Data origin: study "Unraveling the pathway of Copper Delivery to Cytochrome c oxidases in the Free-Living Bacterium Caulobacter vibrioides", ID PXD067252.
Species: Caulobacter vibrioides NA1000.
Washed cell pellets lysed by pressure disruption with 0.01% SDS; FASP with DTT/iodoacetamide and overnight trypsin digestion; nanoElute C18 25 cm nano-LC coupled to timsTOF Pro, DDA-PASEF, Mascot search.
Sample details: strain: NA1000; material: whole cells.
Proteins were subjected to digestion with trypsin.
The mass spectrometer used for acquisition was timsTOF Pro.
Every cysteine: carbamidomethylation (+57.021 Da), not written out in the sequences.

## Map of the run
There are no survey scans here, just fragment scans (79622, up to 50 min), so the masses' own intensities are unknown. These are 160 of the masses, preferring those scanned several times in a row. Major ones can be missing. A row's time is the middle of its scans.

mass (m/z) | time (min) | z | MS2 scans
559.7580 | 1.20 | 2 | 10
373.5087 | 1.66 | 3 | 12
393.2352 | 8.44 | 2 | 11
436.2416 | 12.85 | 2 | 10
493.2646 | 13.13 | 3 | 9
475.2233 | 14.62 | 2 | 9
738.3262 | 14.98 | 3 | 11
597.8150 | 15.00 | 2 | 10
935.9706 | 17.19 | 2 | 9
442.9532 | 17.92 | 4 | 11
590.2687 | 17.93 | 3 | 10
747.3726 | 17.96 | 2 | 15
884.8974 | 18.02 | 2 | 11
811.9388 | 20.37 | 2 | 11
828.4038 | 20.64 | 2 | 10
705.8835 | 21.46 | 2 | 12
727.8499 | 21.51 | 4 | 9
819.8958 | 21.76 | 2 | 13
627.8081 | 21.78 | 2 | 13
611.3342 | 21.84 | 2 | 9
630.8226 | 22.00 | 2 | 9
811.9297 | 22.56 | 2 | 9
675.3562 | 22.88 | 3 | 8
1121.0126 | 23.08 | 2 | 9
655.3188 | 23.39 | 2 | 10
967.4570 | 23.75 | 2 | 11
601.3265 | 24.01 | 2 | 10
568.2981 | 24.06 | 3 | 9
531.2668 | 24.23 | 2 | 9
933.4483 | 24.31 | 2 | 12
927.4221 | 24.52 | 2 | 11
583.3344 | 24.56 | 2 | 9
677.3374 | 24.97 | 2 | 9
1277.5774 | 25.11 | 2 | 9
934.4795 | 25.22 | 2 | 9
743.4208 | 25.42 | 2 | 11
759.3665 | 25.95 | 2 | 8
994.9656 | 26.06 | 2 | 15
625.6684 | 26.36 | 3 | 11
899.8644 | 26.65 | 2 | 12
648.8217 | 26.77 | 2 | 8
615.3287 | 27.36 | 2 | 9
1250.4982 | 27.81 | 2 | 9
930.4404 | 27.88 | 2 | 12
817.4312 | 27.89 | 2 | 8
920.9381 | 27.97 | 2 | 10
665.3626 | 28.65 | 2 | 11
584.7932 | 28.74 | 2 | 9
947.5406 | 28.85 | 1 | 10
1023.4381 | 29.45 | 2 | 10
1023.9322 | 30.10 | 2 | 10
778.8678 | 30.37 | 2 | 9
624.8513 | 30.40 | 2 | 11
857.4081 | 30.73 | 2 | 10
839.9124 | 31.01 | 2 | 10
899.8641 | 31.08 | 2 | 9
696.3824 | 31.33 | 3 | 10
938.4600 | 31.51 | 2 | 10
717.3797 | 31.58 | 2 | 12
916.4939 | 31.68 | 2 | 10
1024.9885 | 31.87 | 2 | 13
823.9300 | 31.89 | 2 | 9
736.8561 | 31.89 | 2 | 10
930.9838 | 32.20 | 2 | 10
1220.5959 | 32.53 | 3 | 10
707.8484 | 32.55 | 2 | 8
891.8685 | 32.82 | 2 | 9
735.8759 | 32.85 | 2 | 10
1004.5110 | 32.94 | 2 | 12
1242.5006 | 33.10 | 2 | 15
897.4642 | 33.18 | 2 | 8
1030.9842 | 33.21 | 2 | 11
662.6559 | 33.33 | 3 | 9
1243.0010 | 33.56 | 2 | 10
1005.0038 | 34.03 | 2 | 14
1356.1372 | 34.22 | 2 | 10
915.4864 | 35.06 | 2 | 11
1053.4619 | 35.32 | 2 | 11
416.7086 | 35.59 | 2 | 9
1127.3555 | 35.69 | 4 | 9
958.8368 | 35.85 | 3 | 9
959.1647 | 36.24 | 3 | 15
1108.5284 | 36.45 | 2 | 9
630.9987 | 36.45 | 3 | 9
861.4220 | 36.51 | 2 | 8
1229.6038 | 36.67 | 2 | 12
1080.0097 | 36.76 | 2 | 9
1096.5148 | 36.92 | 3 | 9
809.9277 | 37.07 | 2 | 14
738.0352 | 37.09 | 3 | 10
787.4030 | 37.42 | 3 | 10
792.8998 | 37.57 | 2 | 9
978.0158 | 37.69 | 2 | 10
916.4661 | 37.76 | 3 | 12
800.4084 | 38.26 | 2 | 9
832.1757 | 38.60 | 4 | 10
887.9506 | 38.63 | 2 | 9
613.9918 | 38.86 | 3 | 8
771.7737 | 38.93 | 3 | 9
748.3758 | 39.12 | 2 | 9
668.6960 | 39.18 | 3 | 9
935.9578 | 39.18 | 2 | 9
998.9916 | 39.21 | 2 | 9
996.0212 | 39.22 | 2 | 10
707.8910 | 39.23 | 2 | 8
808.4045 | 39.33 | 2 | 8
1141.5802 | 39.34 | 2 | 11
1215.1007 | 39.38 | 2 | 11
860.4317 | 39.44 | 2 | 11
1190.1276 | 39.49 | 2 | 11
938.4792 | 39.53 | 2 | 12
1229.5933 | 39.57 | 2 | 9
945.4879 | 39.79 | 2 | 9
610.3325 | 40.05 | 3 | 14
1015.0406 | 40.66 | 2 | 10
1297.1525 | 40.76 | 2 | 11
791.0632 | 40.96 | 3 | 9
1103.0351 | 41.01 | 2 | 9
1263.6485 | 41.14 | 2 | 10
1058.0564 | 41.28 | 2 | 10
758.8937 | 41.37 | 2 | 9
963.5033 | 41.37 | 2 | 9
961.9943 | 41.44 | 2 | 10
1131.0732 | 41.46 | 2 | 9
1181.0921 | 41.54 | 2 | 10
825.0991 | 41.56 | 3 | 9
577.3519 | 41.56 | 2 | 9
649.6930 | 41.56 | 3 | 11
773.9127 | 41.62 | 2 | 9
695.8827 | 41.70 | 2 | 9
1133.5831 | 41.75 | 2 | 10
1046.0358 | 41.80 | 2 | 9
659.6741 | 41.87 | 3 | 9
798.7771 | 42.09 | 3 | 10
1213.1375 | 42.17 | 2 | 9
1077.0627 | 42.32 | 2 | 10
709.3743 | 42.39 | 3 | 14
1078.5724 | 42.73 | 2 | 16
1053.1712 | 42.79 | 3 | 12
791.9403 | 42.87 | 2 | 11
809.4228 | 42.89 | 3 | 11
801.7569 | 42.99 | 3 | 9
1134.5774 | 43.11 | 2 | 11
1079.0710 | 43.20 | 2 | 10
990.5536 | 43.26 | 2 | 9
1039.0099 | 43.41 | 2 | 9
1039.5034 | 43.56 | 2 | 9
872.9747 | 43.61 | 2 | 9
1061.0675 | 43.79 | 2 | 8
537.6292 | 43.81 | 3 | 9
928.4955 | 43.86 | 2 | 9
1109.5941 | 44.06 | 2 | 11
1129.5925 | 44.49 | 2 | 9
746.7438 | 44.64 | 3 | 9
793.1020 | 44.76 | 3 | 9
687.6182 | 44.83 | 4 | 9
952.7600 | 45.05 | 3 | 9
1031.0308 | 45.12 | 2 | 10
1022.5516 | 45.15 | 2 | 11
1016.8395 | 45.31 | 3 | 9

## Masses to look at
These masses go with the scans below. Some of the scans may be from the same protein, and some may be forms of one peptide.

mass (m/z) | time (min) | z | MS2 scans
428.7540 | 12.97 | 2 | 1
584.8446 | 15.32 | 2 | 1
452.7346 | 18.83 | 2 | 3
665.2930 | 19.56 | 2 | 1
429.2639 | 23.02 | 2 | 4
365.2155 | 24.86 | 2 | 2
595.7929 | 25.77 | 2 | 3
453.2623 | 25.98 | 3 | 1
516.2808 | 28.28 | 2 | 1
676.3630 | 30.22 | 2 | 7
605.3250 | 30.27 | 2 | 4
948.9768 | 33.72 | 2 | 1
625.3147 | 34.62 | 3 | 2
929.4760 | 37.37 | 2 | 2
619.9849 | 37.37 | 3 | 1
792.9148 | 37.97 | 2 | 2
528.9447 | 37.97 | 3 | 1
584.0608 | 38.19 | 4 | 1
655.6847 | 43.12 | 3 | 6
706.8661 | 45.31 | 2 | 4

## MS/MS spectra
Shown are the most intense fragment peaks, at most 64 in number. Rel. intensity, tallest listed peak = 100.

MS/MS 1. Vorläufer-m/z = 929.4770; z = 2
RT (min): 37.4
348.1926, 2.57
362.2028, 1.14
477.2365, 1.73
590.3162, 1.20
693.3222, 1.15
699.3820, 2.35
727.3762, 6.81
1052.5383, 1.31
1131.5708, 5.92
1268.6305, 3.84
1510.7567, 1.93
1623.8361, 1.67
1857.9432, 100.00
Sequences that fit:
1. AYLLEHPEVLMEASQK - 0.99
Source protein: Outer membrane protein (CCNA_01956, A0A0H3C8M2)
Identified fragments: y3 +SQK 362.2028, y6 +MEA 693.3222, y10 1131.5708, y11 +H 1268.6305, y13 +LE 1510.7567, y14 +L 1623.8361, b3 +AYL 348.1926, b5 +LE 590.3162, b6 +H 727.3762, b8^2 +PE 477.2365, b9 +V 1052.5383, a6 699.3820, parent 1857.9432

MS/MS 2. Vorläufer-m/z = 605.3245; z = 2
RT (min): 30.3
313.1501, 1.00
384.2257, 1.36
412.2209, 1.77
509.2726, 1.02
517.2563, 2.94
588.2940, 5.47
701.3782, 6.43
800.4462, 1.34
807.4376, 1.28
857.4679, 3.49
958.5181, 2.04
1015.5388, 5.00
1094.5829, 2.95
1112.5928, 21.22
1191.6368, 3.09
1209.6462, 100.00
Sequences that fit:
1. PPGTGVIAGGPMR - 0.99
Source protein: Small ribosomal subunit protein uS5 (rpsE, B8H4F1)
Identified fragments: y5 517.2563, y6 +A 588.2940, y7 +I 701.3782, y8 +V 800.4462, y9 +G 857.4679, y10 +T 958.5181, y11 +G 1015.5388, y12 +P 1112.5928, b6 509.2726, b10 807.4376, y12-H2O 1094.5829, parent 1209.6462, int(PGTG) 313.1501, int(PGTGV) 412.2209

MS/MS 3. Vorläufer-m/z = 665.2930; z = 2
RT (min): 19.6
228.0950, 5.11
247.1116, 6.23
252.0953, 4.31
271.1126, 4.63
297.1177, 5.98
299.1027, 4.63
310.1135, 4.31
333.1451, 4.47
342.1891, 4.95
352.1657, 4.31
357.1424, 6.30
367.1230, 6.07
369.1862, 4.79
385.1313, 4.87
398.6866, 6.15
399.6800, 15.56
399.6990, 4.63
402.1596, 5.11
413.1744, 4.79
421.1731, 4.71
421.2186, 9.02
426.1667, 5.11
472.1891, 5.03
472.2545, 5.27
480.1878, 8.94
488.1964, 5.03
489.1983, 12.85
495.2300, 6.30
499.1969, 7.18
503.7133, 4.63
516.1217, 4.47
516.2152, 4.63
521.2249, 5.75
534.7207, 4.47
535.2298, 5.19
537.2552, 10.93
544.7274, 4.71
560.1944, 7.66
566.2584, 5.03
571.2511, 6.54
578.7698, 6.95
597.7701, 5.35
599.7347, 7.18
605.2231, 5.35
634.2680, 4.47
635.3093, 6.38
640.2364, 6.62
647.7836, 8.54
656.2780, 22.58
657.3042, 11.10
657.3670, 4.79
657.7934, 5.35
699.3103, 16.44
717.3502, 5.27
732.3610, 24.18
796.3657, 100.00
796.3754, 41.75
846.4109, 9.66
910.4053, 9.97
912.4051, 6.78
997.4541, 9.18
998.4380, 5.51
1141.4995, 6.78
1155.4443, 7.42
Sequences that fit:
1. STGSSNPYN[Deamidated]M[Oxidation]VR - 0.95
Source protein: Small ribosomal subunit protein uS5 (rpsE, B8H4F1)
Identified fragments: y3 +M[Oxidation]VR 421.2186, y5 +YN[Deamidated] 699.3103, y6 +P 796.3657, y6^2 398.6866, y7 +N 910.4053, y8 +S 997.4541, y10 +GS 1141.4995, y10^2 571.2511, b4 333.1451, b11 1155.4443, y4-CH4SO 472.2545, y7-CH4SO 846.4109, b3-H2O 228.0950, b5-H2O 402.1596, parent-H2O^2 656.2780

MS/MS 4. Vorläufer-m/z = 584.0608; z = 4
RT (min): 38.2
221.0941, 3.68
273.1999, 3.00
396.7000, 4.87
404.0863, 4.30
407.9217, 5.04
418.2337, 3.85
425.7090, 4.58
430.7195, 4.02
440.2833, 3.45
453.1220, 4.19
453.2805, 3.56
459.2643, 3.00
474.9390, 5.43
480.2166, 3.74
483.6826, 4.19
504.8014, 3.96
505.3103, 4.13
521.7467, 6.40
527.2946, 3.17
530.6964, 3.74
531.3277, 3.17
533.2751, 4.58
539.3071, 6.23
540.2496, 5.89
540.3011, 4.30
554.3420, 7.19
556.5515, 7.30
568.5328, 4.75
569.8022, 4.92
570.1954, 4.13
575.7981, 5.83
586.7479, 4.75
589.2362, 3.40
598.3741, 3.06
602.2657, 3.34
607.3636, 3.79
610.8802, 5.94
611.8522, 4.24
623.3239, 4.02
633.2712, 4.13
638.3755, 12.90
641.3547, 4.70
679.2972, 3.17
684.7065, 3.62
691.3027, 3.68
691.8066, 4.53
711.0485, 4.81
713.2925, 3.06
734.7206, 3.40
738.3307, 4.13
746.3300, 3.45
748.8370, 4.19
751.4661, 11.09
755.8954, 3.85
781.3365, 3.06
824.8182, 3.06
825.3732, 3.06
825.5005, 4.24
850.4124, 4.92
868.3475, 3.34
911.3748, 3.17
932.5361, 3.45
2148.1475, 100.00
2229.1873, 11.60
Sequences that fit:
1. NAPEERVDSDIVEKLVHINR - 0.99
Source protein: Small ribosomal subunit protein uS5 (rpsE, B8H4F1)
Identified fragments: y4 539.3071, y5 +V 638.3755, y6 +L 751.4661, y7^2 +K 440.2833, y8^2 +E 504.8014, y9^2 +V 554.3420, y10^2 +I 610.8802, y12^3 +SD 474.9390, y16^3 641.3547, y18 +PE 2148.1475

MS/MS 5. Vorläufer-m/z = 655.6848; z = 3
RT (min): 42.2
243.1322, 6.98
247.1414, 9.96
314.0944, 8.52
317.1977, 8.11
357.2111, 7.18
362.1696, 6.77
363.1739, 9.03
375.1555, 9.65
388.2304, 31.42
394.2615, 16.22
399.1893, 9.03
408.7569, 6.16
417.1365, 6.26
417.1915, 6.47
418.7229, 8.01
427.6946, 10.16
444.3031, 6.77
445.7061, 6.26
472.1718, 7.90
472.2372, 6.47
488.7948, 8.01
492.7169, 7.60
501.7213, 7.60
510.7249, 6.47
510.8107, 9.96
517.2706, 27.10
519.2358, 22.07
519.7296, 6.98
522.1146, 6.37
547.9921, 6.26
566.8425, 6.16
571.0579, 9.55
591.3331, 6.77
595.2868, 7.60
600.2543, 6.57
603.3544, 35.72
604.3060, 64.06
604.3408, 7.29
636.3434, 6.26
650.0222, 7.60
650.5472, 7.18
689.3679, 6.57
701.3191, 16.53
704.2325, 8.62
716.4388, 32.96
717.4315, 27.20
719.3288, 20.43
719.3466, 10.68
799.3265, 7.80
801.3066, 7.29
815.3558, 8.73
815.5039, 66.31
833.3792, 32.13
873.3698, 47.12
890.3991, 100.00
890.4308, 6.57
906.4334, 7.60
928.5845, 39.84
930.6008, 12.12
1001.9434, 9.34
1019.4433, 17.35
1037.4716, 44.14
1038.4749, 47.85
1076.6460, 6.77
Sequences that fit:
1. LVLKDFVIFGNDSEAAAR - 0.99
Source protein: Outer membrane protein (CCNA_01956, A0A0H3C8M2)
Identified fragments: y3 +AAR 317.1977, y4 +A 388.2304, y5 +E 517.2706, y6 +S 604.3060, y7 +D 719.3288, y8 +N 833.3792, y8^2 417.1915, y9 +G 890.3991, y9^2 445.7061, y10 +F 1037.4716, y10^2 519.2358, b6 716.4388, b7 +V 815.5039, b8 +I 928.5845, b10^2 +FG 566.8425, y7-H2O 701.3191, y8-H2O 815.3558, y9-NH3 873.3698, y10-H2O 1019.4433, y10-NH3^2 510.7249, parent-NH3^3 650.0222, int(LKD) 357.2111, int(DFV) 362.1696, y10 M+1 1038.4749

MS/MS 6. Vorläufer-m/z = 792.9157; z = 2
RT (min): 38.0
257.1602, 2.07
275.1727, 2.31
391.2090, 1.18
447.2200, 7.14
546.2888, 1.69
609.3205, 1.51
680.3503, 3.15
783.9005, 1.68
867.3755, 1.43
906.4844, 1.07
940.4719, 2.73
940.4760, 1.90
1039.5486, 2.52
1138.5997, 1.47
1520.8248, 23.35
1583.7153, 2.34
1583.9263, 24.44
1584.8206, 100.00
Sequences that fit:
1. RFSFAALM[Oxidation]VVGDQK - 0.90
Source protein: Small ribosomal subunit protein uS5 (rpsE, B8H4F1)
Identified fragments: y2 +QK 275.1727, y4 +GD 447.2200, y5 +V 546.2888, b3 +RFS 391.2090, b5 +FA 609.3205, b6 +A 680.3503, b8 +LM[Oxidation] 940.4719, b9 +V 1039.5486, b10 +V 1138.5997, y2-H2O 257.1602, parent-H2O^2 783.9005, parent 1584.8206

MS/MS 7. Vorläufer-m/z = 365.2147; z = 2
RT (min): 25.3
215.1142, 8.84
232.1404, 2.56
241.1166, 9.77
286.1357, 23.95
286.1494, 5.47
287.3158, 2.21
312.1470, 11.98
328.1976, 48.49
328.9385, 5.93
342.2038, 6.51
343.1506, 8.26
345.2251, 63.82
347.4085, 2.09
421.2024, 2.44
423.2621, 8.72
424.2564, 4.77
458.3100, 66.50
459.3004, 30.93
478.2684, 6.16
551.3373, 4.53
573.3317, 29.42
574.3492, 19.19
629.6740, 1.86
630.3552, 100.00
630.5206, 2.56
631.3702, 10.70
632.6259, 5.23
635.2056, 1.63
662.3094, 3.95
Sequences that fit:
1. VGDILGR - 0.99
Source protein: Small ribosomal subunit protein uS5 (rpsE, B8H4F1)
Identified fragments: y2 +GR 232.1404, y3 +L 345.2251, y4 +I 458.3100, y5 +D 573.3317, y6 +G 630.3552, y2-NH3 215.1142, y3-NH3 328.1976, int(DIL) 342.2038

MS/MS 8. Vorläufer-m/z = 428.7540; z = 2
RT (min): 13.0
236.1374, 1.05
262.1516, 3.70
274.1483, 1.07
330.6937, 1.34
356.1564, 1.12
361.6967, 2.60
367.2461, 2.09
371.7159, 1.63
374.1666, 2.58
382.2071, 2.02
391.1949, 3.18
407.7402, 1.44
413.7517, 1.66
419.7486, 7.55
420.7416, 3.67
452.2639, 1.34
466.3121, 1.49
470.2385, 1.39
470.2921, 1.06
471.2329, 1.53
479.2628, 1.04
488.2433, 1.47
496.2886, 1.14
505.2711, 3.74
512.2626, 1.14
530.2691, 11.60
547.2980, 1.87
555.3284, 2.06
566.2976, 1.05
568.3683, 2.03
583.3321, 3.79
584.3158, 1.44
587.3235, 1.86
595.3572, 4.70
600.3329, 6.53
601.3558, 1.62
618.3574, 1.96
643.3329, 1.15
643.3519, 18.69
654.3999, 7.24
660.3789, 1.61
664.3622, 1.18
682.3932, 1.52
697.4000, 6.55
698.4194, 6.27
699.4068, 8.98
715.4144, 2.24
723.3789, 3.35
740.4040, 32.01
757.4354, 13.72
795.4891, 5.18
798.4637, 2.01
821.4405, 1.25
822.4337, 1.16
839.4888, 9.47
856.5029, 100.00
Sequences that fit:
1. VPLRESR - 0.99
Source protein: Small ribosomal subunit protein uS5 (rpsE, B8H4F1)
Identified fragments: y2 +SR 262.1516, y3 +E 391.1949, y4 +R 547.2980, y4^2 274.1483, y5 +L 660.3789, y5^2 330.6937, y6 +P 757.4354, b4 466.3121, b5 +E 595.3572, b6 +S 682.3932, y3-NH3 374.1666, y4-NH3 530.2691, y5-NH3 643.3519, y6-NH3 740.4040, parent-H2O^2 419.7486, parent 856.5029, int(PLR) 367.2461, int(PLRE) 496.2886

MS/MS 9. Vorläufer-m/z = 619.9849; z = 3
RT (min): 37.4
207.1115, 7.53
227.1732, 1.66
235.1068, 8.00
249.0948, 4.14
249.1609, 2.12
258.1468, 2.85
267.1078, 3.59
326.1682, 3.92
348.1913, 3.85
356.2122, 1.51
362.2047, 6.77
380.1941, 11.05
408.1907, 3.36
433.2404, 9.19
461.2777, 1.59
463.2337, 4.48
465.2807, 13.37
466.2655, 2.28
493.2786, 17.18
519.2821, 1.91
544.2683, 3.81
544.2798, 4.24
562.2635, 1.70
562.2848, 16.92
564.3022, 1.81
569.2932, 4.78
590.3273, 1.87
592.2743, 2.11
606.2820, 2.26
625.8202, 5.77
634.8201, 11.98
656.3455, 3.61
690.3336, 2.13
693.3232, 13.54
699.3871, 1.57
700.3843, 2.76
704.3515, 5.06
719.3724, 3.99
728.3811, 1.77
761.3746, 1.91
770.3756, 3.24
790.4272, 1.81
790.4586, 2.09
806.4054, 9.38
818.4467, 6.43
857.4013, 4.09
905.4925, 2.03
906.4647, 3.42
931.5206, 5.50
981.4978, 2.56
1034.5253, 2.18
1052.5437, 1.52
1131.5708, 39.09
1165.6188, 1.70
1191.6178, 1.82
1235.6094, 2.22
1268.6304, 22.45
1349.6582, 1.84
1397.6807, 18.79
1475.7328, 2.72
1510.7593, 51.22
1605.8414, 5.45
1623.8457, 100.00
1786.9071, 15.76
Same neutral mass as scan 1, at another charge and at about the same time. Recurring here: scan 1's b5, b9, y3, y6, y10, y11, y13 and y14.
Sequences that fit:
1. AYLLEHPEVLMEASQK - 0.99
Source protein: Outer membrane protein (CCNA_01956, A0A0H3C8M2)
Identified fragments: y3 +SQK 362.2047, y4 +A 433.2404, y5 +E 562.2848, y6 +M 693.3232, y7 +L 806.4054, y9 +EV 1034.5253, y10 +P 1131.5708, y11 +H 1268.6304, y11^2 634.8201, y12 +E 1397.6807, y13 +L 1510.7593, y14 +L 1623.8457, y15 +Y 1786.9071, b2 +AY 235.1068, b3 +L 348.1913, b4 +L 461.2777, b5 +E 590.3273, b9 1052.5437, b10 +L 1165.6188, y2-NH3 258.1468, y5-H2O 544.2683, y11-H2O^2 625.8202, y12-H2O^2 690.3336, y14-H2O 1605.8414, b12-H2O^2 704.3515, a2 207.1115, int(EH) 267.1078, int(LEH) 380.1941, int(HPEV) 463.2337, int(LLEH) 493.2786, int(YLLE) 519.2821

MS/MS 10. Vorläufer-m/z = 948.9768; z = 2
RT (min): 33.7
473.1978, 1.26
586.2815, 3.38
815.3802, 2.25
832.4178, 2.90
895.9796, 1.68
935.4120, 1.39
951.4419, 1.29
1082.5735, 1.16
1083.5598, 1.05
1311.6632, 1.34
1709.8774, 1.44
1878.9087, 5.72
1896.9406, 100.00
Sequences that fit:
1. GESQAITQHLADTDALAR - 0.60
2. another sequence or form - 0.40
Source protein: Outer membrane protein (CCNA_01956, A0A0H3C8M2), if the peptide is right
Identified fragments: y8 832.4178, y10 +HL 1082.5735, y12 +TQ 1311.6632, b5 473.1978, b6 +I 586.2815, b8 +TQ 815.3802, b9-NH3 935.4120, parent 1896.9406

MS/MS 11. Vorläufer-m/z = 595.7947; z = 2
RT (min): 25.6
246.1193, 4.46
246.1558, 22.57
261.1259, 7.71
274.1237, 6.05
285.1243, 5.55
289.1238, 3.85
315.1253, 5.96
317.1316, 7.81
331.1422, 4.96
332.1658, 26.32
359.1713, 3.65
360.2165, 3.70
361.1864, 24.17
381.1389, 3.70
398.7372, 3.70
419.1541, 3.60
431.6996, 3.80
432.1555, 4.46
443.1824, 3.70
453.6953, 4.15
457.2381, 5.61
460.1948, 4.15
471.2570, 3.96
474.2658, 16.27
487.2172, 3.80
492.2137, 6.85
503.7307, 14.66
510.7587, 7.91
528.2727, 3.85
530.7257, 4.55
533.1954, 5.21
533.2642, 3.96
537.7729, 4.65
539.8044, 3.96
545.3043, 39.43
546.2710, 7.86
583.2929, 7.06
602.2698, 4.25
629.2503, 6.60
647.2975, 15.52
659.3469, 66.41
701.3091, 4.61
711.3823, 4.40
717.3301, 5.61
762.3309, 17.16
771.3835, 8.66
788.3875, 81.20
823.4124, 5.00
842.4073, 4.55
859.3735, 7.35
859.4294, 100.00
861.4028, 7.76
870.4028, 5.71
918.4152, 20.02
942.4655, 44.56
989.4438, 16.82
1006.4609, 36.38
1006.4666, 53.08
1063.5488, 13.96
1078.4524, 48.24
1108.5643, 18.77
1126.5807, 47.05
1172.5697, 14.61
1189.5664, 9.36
Sequences that fit:
1. ALM[Oxidation]AENALDAR - 0.99
Source protein: Outer membrane protein (CCNA_01956, A0A0H3C8M2)
Identified fragments: y2 +AR 246.1558, y3 +D 361.1864, y4 +L 474.2658, y5 +A 545.3043, y6 +N 659.3469, y7 +E 788.3875, y8 +A 859.4294, y9 +M[Oxidation] 1006.4609, y9^2 503.7307, b3 +ALM[Oxidation] 332.1658, b7 717.3301, y4-NH3 457.2381, y5-NH3 528.2727, y8-NH3 842.4073, y9-CH4SO 942.4655, y9-NH3 989.4438, b6-NH3 629.2503, int(LM[Oxidation]) 261.1259
Apparently also in the isolation window: ICGVDDEDLR/2 at m/z 596.27, with b2 274.1237, b3 331.1422, y5 647.2975, y6 762.3309, y8 918.4152, y9 1078.4524

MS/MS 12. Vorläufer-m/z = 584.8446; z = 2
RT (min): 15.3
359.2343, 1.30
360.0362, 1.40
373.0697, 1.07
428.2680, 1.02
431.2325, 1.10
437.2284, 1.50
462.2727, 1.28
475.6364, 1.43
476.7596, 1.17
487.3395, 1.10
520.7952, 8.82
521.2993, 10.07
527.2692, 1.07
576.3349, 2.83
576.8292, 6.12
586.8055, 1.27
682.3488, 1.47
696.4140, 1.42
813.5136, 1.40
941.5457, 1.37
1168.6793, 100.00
Sequences that fit:
1. AREVPEAIRK - 0.60
2. another sequence or form - 0.40
Source protein: Small ribosomal subunit protein uS5 (rpsE, B8H4F1), if the peptide is right
Identified fragments: y4 487.3395, y8 941.5457, b6 682.3488, y6-NH3 696.4140, y8-H2O^2 462.2727, parent-NH3^2 576.3349, parent 1168.6793

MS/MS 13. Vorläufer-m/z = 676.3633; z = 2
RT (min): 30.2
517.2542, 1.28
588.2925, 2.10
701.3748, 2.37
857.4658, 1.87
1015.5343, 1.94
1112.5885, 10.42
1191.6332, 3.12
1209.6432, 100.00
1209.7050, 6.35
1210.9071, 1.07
Against scan 2, this peptide measures about 142.08 Da heavier. Shared peaks include that scan's y5, y6, y7, y9, y11 and y12.
Sequences that fit:
1. AAPPGTGVIAGGPMR - 0.99
Source protein: Small ribosomal subunit protein uS5 (rpsE, B8H4F1)
Identified fragments: y5 517.2542, y6 +A 588.2925, y7 +I 701.3748, y9 +GV 857.4658, y11 +GT 1015.5343, y12 +P 1112.5885, y13 +P 1209.6432, y13-H2O 1191.6332

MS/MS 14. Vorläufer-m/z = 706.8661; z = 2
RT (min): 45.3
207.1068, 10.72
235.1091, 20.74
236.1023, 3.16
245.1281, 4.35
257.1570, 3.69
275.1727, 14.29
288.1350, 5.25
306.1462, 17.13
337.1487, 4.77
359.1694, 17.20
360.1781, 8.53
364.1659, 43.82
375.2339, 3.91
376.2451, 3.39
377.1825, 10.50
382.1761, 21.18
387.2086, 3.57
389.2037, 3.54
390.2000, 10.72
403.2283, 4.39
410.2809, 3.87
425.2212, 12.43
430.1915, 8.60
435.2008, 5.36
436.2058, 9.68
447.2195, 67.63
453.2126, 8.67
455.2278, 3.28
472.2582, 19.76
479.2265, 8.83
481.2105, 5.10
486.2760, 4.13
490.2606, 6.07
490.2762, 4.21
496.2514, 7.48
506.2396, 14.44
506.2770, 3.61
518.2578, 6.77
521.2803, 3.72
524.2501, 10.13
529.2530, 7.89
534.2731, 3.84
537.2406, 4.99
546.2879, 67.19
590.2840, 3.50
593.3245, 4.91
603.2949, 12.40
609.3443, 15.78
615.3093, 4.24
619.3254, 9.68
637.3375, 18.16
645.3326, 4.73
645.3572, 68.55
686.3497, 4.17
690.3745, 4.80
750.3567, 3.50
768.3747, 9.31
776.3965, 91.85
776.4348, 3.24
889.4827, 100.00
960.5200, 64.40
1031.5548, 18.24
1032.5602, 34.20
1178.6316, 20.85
Compared with scan 6, this peptide measures about 172.10 Da lighter. The peaks in common include scan 6's y2, y4 and y5. Shifted by that mass: scan 6's b8 to 768.3747 (b7 here).
Sequences that fit:
1. FSFAALMVVGDQK - 0.99
Source protein: Small ribosomal subunit protein uS5 (rpsE, B8H4F1)
Identified fragments: y2 +QK 275.1727, y3 +D 390.2000, y4 +G 447.2195, y5 +V 546.2879, y6 +V 645.3572, y7 +M 776.3965, y8 +L 889.4827, y9 +A 960.5200, y10 +A 1031.5548, y11 +F 1178.6316, b2 +FS 235.1091, b3 +F 382.1761, b4 +A 453.2126, b5 +A 524.2501, b6 +L 637.3375, b7 +M 768.3747, y4-NH3 430.1915, b3-H2O 364.1659, b4-H2O 435.2008, b5-H2O 506.2396, b6-H2O 619.3254, a4 425.2212, a6 609.3443, int(SFA-H2O) 288.1350, int(SFA) 306.1462, int(SFAA) 377.1825, int(AALM) 387.2086

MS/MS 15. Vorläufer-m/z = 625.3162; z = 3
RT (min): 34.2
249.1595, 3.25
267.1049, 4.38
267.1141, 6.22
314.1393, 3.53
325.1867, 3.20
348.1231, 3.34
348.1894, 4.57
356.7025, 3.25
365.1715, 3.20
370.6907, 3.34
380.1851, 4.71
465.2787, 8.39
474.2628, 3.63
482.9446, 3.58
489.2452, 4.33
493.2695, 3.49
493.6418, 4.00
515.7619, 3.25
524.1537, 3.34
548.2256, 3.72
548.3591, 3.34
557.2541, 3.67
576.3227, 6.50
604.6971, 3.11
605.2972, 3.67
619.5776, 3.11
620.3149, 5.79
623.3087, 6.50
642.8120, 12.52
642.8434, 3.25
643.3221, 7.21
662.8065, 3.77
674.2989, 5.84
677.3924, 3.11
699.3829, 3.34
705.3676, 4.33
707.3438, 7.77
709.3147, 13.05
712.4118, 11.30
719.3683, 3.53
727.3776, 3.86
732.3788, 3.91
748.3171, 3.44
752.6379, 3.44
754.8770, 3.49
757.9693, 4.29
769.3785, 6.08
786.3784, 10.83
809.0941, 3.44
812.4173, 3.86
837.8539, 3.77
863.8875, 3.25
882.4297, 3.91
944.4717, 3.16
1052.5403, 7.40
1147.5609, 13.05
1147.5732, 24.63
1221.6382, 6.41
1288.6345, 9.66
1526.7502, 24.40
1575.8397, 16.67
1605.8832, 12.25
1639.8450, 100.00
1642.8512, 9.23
Relative to scan 1, the neutral mass is about 15.99 Da heavier. The peaks in common include that scan's b3, b6 and b9. Moved by the same mass: scan 1's y6 to 709.3147, y10 to 1147.5609, y13 to 1526.7502, y14 to 1639.8450.
Sequences that fit:
1. AYLLEHPEVLM[Oxidation]EASQK - 0.90
Source protein: Outer membrane protein (CCNA_01956, A0A0H3C8M2)
Identified fragments: y6 709.3147, y10 1147.5609, y11^2 +H 642.8120, y12^2 +E 707.3438, y13 +L 1526.7502, y14 +L 1639.8450, b3 +AYL 348.1894, b6 +LEH 727.3776, b9 +PEV 1052.5403, y13-H2O^2 754.8770, y14-CH4SO 1575.8397, a6 699.3829, int(M[Oxidation]EA) 348.1231

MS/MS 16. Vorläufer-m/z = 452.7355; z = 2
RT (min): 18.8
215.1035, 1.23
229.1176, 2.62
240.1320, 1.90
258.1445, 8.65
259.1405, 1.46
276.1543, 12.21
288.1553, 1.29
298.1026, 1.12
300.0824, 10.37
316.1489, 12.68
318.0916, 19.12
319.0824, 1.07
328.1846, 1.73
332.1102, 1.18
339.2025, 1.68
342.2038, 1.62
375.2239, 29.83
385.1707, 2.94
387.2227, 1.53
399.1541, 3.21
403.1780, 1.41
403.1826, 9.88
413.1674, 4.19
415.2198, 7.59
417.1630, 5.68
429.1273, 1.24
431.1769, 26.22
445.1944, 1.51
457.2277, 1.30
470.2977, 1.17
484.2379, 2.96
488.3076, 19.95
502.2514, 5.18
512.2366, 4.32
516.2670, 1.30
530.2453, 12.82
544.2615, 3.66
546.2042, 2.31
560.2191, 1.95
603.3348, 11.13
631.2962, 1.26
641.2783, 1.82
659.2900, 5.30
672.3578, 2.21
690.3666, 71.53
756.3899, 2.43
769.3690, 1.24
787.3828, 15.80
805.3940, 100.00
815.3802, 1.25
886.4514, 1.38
Sequences that fit:
1. VDSDIVEK - 0.99
Source protein: Small ribosomal subunit protein uS5 (rpsE, B8H4F1)
Identified fragments: y2 +EK 276.1543, y3 +V 375.2239, y4 +I 488.3076, y5 +D 603.3348, y6 +S 690.3666, y7 +D 805.3940, b2 +VD 215.1035, b4 +SD 417.1630, b5 +I 530.2453, y2-H2O 258.1445, y4-H2O 470.2977, y6-H2O 672.3578, y7-H2O 787.3828, b4-H2O 399.1541, b5-H2O 512.2366, a5 502.2514, int(DI) 229.1176, int(DSD-H2O) 300.0824, int(SDI) 316.1489, int(DSD) 318.0916, int(DIV) 328.1846, int(IVE) 342.2038, int(SDIV) 415.2198, int(DSDI) 431.1769, int(DIVE) 457.2277

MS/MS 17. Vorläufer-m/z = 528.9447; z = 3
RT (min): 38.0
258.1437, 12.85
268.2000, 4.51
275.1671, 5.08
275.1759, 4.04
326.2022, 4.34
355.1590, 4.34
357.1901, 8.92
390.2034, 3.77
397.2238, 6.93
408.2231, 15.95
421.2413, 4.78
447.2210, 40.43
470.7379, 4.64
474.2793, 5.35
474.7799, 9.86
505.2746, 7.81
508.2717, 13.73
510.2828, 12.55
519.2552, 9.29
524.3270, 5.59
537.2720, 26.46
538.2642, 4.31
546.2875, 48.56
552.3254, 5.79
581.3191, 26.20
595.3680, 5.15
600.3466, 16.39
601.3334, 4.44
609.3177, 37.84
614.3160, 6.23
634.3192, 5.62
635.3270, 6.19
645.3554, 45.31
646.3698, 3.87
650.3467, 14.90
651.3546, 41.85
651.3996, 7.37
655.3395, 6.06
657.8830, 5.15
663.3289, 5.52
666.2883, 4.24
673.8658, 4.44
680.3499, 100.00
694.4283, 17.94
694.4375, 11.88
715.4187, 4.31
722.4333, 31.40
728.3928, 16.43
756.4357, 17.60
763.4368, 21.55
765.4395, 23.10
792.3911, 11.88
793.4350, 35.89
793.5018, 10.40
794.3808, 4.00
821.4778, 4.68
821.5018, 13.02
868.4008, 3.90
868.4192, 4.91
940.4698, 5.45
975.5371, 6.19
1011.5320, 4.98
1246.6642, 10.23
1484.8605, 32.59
Same neutral mass as scan 6, in a different charge state and at about the same time. Recurring here: scan 6's b5, b6, b8, y4 and y5.
Sequences that fit:
1. RFSFAALM[Oxidation]VVGDQK - 0.99
Source protein: Small ribosomal subunit protein uS5 (rpsE, B8H4F1)
Identified fragments: y4 447.2210, y5 +V 546.2875, y6 +V 645.3554, y7 +M[Oxidation] 792.3911, b5 609.3177, b6 +A 680.3499, b7 +L 793.4350, b7^2 397.2238, b8 +M[Oxidation] 940.4698, b8^2 470.7379, y2-NH3 258.1437, y7-CH4SO 728.3928, b6-NH3 663.3289, b9-CH4SO 975.5371, b12-CH4SO 1246.6642, a5 581.3191, a7 765.4395

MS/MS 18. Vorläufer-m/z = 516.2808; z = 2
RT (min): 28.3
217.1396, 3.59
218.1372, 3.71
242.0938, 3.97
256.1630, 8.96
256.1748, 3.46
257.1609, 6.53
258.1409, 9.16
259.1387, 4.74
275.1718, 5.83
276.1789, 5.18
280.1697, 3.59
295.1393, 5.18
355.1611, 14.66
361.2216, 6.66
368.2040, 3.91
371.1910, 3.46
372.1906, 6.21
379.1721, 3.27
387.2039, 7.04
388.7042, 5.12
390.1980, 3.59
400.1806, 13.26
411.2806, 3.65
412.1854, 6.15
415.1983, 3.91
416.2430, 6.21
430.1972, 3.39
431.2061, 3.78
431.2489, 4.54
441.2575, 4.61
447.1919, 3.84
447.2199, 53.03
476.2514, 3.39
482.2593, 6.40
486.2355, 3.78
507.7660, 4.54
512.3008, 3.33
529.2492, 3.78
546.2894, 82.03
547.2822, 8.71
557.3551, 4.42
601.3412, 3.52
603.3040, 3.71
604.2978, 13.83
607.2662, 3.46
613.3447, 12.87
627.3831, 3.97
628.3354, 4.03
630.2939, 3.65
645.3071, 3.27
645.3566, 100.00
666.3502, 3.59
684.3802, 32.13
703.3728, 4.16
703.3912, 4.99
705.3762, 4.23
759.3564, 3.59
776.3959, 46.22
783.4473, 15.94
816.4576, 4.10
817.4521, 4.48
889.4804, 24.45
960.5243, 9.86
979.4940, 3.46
Against scan 14, the neutral mass is about 381.17 Da lighter. The peaks in common include that scan's y2, y3, y4, y5, y6, y7, y8 and y9. Moved by the same mass: scan 14's b6 to 256.1630 (b3 here), b7 to 387.2039 (b4 here).
Sequences that fit:
1. AALMVVGDQK - 0.99
Source protein: Small ribosomal subunit protein uS5 (rpsE, B8H4F1)
Identified fragments: y2 +QK 275.1718, y3 +D 390.1980, y4 +G 447.2199, y5 +V 546.2894, y6 +V 645.3566, y7 +M 776.3959, y7^2 388.7042, y8 +L 889.4804, y9 +A 960.5243, b3 +AAL 256.1630, b4 +M 387.2039, y2-H2O 257.1609, y2-NH3 258.1409, y3-H2O 372.1906, y4-NH3 430.1972, y6-NH3 628.3354, parent-NH3^2 507.7660, int(VVGD) 371.1910, int(VGDQ) 400.1806

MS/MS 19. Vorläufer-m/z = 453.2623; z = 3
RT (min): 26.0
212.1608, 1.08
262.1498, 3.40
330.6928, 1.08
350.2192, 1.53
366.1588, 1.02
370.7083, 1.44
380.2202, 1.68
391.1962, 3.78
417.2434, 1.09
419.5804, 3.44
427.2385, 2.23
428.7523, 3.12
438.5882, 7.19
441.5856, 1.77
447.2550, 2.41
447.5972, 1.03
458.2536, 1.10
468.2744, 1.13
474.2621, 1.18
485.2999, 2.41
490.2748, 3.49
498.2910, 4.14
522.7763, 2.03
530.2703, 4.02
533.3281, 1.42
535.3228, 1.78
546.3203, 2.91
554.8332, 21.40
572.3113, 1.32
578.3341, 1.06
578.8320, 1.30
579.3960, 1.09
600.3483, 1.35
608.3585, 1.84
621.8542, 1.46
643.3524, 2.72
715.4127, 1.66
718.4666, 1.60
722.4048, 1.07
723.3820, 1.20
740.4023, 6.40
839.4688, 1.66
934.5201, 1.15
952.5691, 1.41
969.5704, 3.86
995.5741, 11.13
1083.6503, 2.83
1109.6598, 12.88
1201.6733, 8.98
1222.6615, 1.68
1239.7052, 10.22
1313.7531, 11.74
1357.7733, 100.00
Against scan 8, this peptide measures about 501.27 Da heavier. The peaks in common include that scan's y2, y3 and y5^2.
Sequences that fit:
1. TMIRVPLRESR - 0.90
Source protein: Small ribosomal subunit protein uS5 (rpsE, B8H4F1)
Identified fragments: y2 +SR 262.1498, y3 +E 391.1962, y5^2 +LR 330.6928, y7^2 +VP 428.7523, y10^3 +MIR 419.5804, y4-NH3 530.2703, y5-NH3 643.3524, y6-NH3 740.4023, y6-NH3^2 370.7083, y7-NH3 839.4688, y8-NH3 995.5741, y8-NH3^2 498.2910, y9-NH3^2 554.8332, y10-NH3 1239.7052, parent-H2O^3 447.2550, parent 1357.7733

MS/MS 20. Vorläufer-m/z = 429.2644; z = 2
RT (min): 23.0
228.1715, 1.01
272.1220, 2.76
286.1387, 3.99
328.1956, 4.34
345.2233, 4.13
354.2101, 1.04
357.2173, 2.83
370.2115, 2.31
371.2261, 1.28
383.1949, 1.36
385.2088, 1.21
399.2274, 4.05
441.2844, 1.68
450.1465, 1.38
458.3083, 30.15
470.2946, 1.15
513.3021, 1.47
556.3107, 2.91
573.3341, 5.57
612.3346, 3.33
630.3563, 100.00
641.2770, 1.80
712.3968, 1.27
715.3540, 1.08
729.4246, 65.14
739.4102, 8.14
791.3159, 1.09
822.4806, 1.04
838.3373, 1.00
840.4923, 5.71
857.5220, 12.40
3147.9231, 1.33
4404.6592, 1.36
Compared with scan 7, this peptide measures about 128.10 Da heavier. Recurring here: that scan's y3, y4, y5 and y6.
Sequences that fit:
1. KVGDILGR - 0.99
Source protein: Small ribosomal subunit protein uS5 (rpsE, B8H4F1)
Identified fragments: y3 +LGR 345.2233, y4 +I 458.3083, y5 +D 573.3341, y6 +G 630.3563, y7 +V 729.4246, b2 +KV 228.1715, b5 +GDI 513.3021, y3-NH3 328.1956, y4-NH3 441.2844, y5-NH3 556.3107, y7-NH3 712.3968, b4-NH3 383.1949, parent 857.5220, int(VGD) 272.1220, int(GDI) 286.1387, int(VGDI) 385.2088

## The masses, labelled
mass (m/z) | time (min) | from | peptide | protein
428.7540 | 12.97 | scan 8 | VPLRESR | rpsE
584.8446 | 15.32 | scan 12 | AREVPEAIRK (uncertain) | rpsE, if the peptide is right
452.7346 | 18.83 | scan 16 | VDSDIVEK | rpsE
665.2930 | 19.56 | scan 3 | STGSSNPYN[Deamidated]M[Oxidation]VR | rpsE
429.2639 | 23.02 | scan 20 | KVGDILGR | rpsE
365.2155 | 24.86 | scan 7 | VGDILGR | rpsE
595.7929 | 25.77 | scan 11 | ALM[Oxidation]AENALDAR | Outer membrane protein (A0A0H3C8M2)
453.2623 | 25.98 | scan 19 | TMIRVPLRESR | rpsE
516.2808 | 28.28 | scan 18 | AALMVVGDQK | rpsE
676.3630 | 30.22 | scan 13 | AAPPGTGVIAGGPMR | rpsE
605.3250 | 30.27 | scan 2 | PPGTGVIAGGPMR | rpsE
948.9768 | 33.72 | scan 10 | GESQAITQHLADTDALAR (uncertain) | Outer membrane protein (A0A0H3C8M2), if the peptide is right
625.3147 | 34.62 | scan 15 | AYLLEHPEVLM[Oxidation]EASQK | Outer membrane protein (A0A0H3C8M2)
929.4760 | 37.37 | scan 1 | AYLLEHPEVLMEASQK | Outer membrane protein (A0A0H3C8M2)
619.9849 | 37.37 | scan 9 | AYLLEHPEVLMEASQK | Outer membrane protein (A0A0H3C8M2)
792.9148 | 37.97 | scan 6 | RFSFAALM[Oxidation]VVGDQK | rpsE
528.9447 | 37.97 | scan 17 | RFSFAALM[Oxidation]VVGDQK | rpsE
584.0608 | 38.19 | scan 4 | NAPEERVDSDIVEKLVHINR | rpsE
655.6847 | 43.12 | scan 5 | LVLKDFVIFGNDSEAAAR | Outer membrane protein (A0A0H3C8M2)
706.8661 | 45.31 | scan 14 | FSFAALMVVGDQK | rpsE

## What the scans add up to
- Scans 1, 5, 9, 11 and 15: 3 peptides of Outer membrane protein (CCNA_01956, A0A0H3C8M2). These scans cover residues 39-54, 125-142 and 159-169 of its 246 residues. Scan 10 may belong here too.
- Scans 2, 3, 4, 6, 7, 8, 13, 14, 16, 17, 18, 19 and 20: 12 peptides of Small ribosomal subunit protein uS5 (rpsE, B8H4F1). These scans cover residues 21-40, 50-63, 90-100, 119-133, 148-159 and 181-188 of its 201 residues. Scan 12 may belong here too.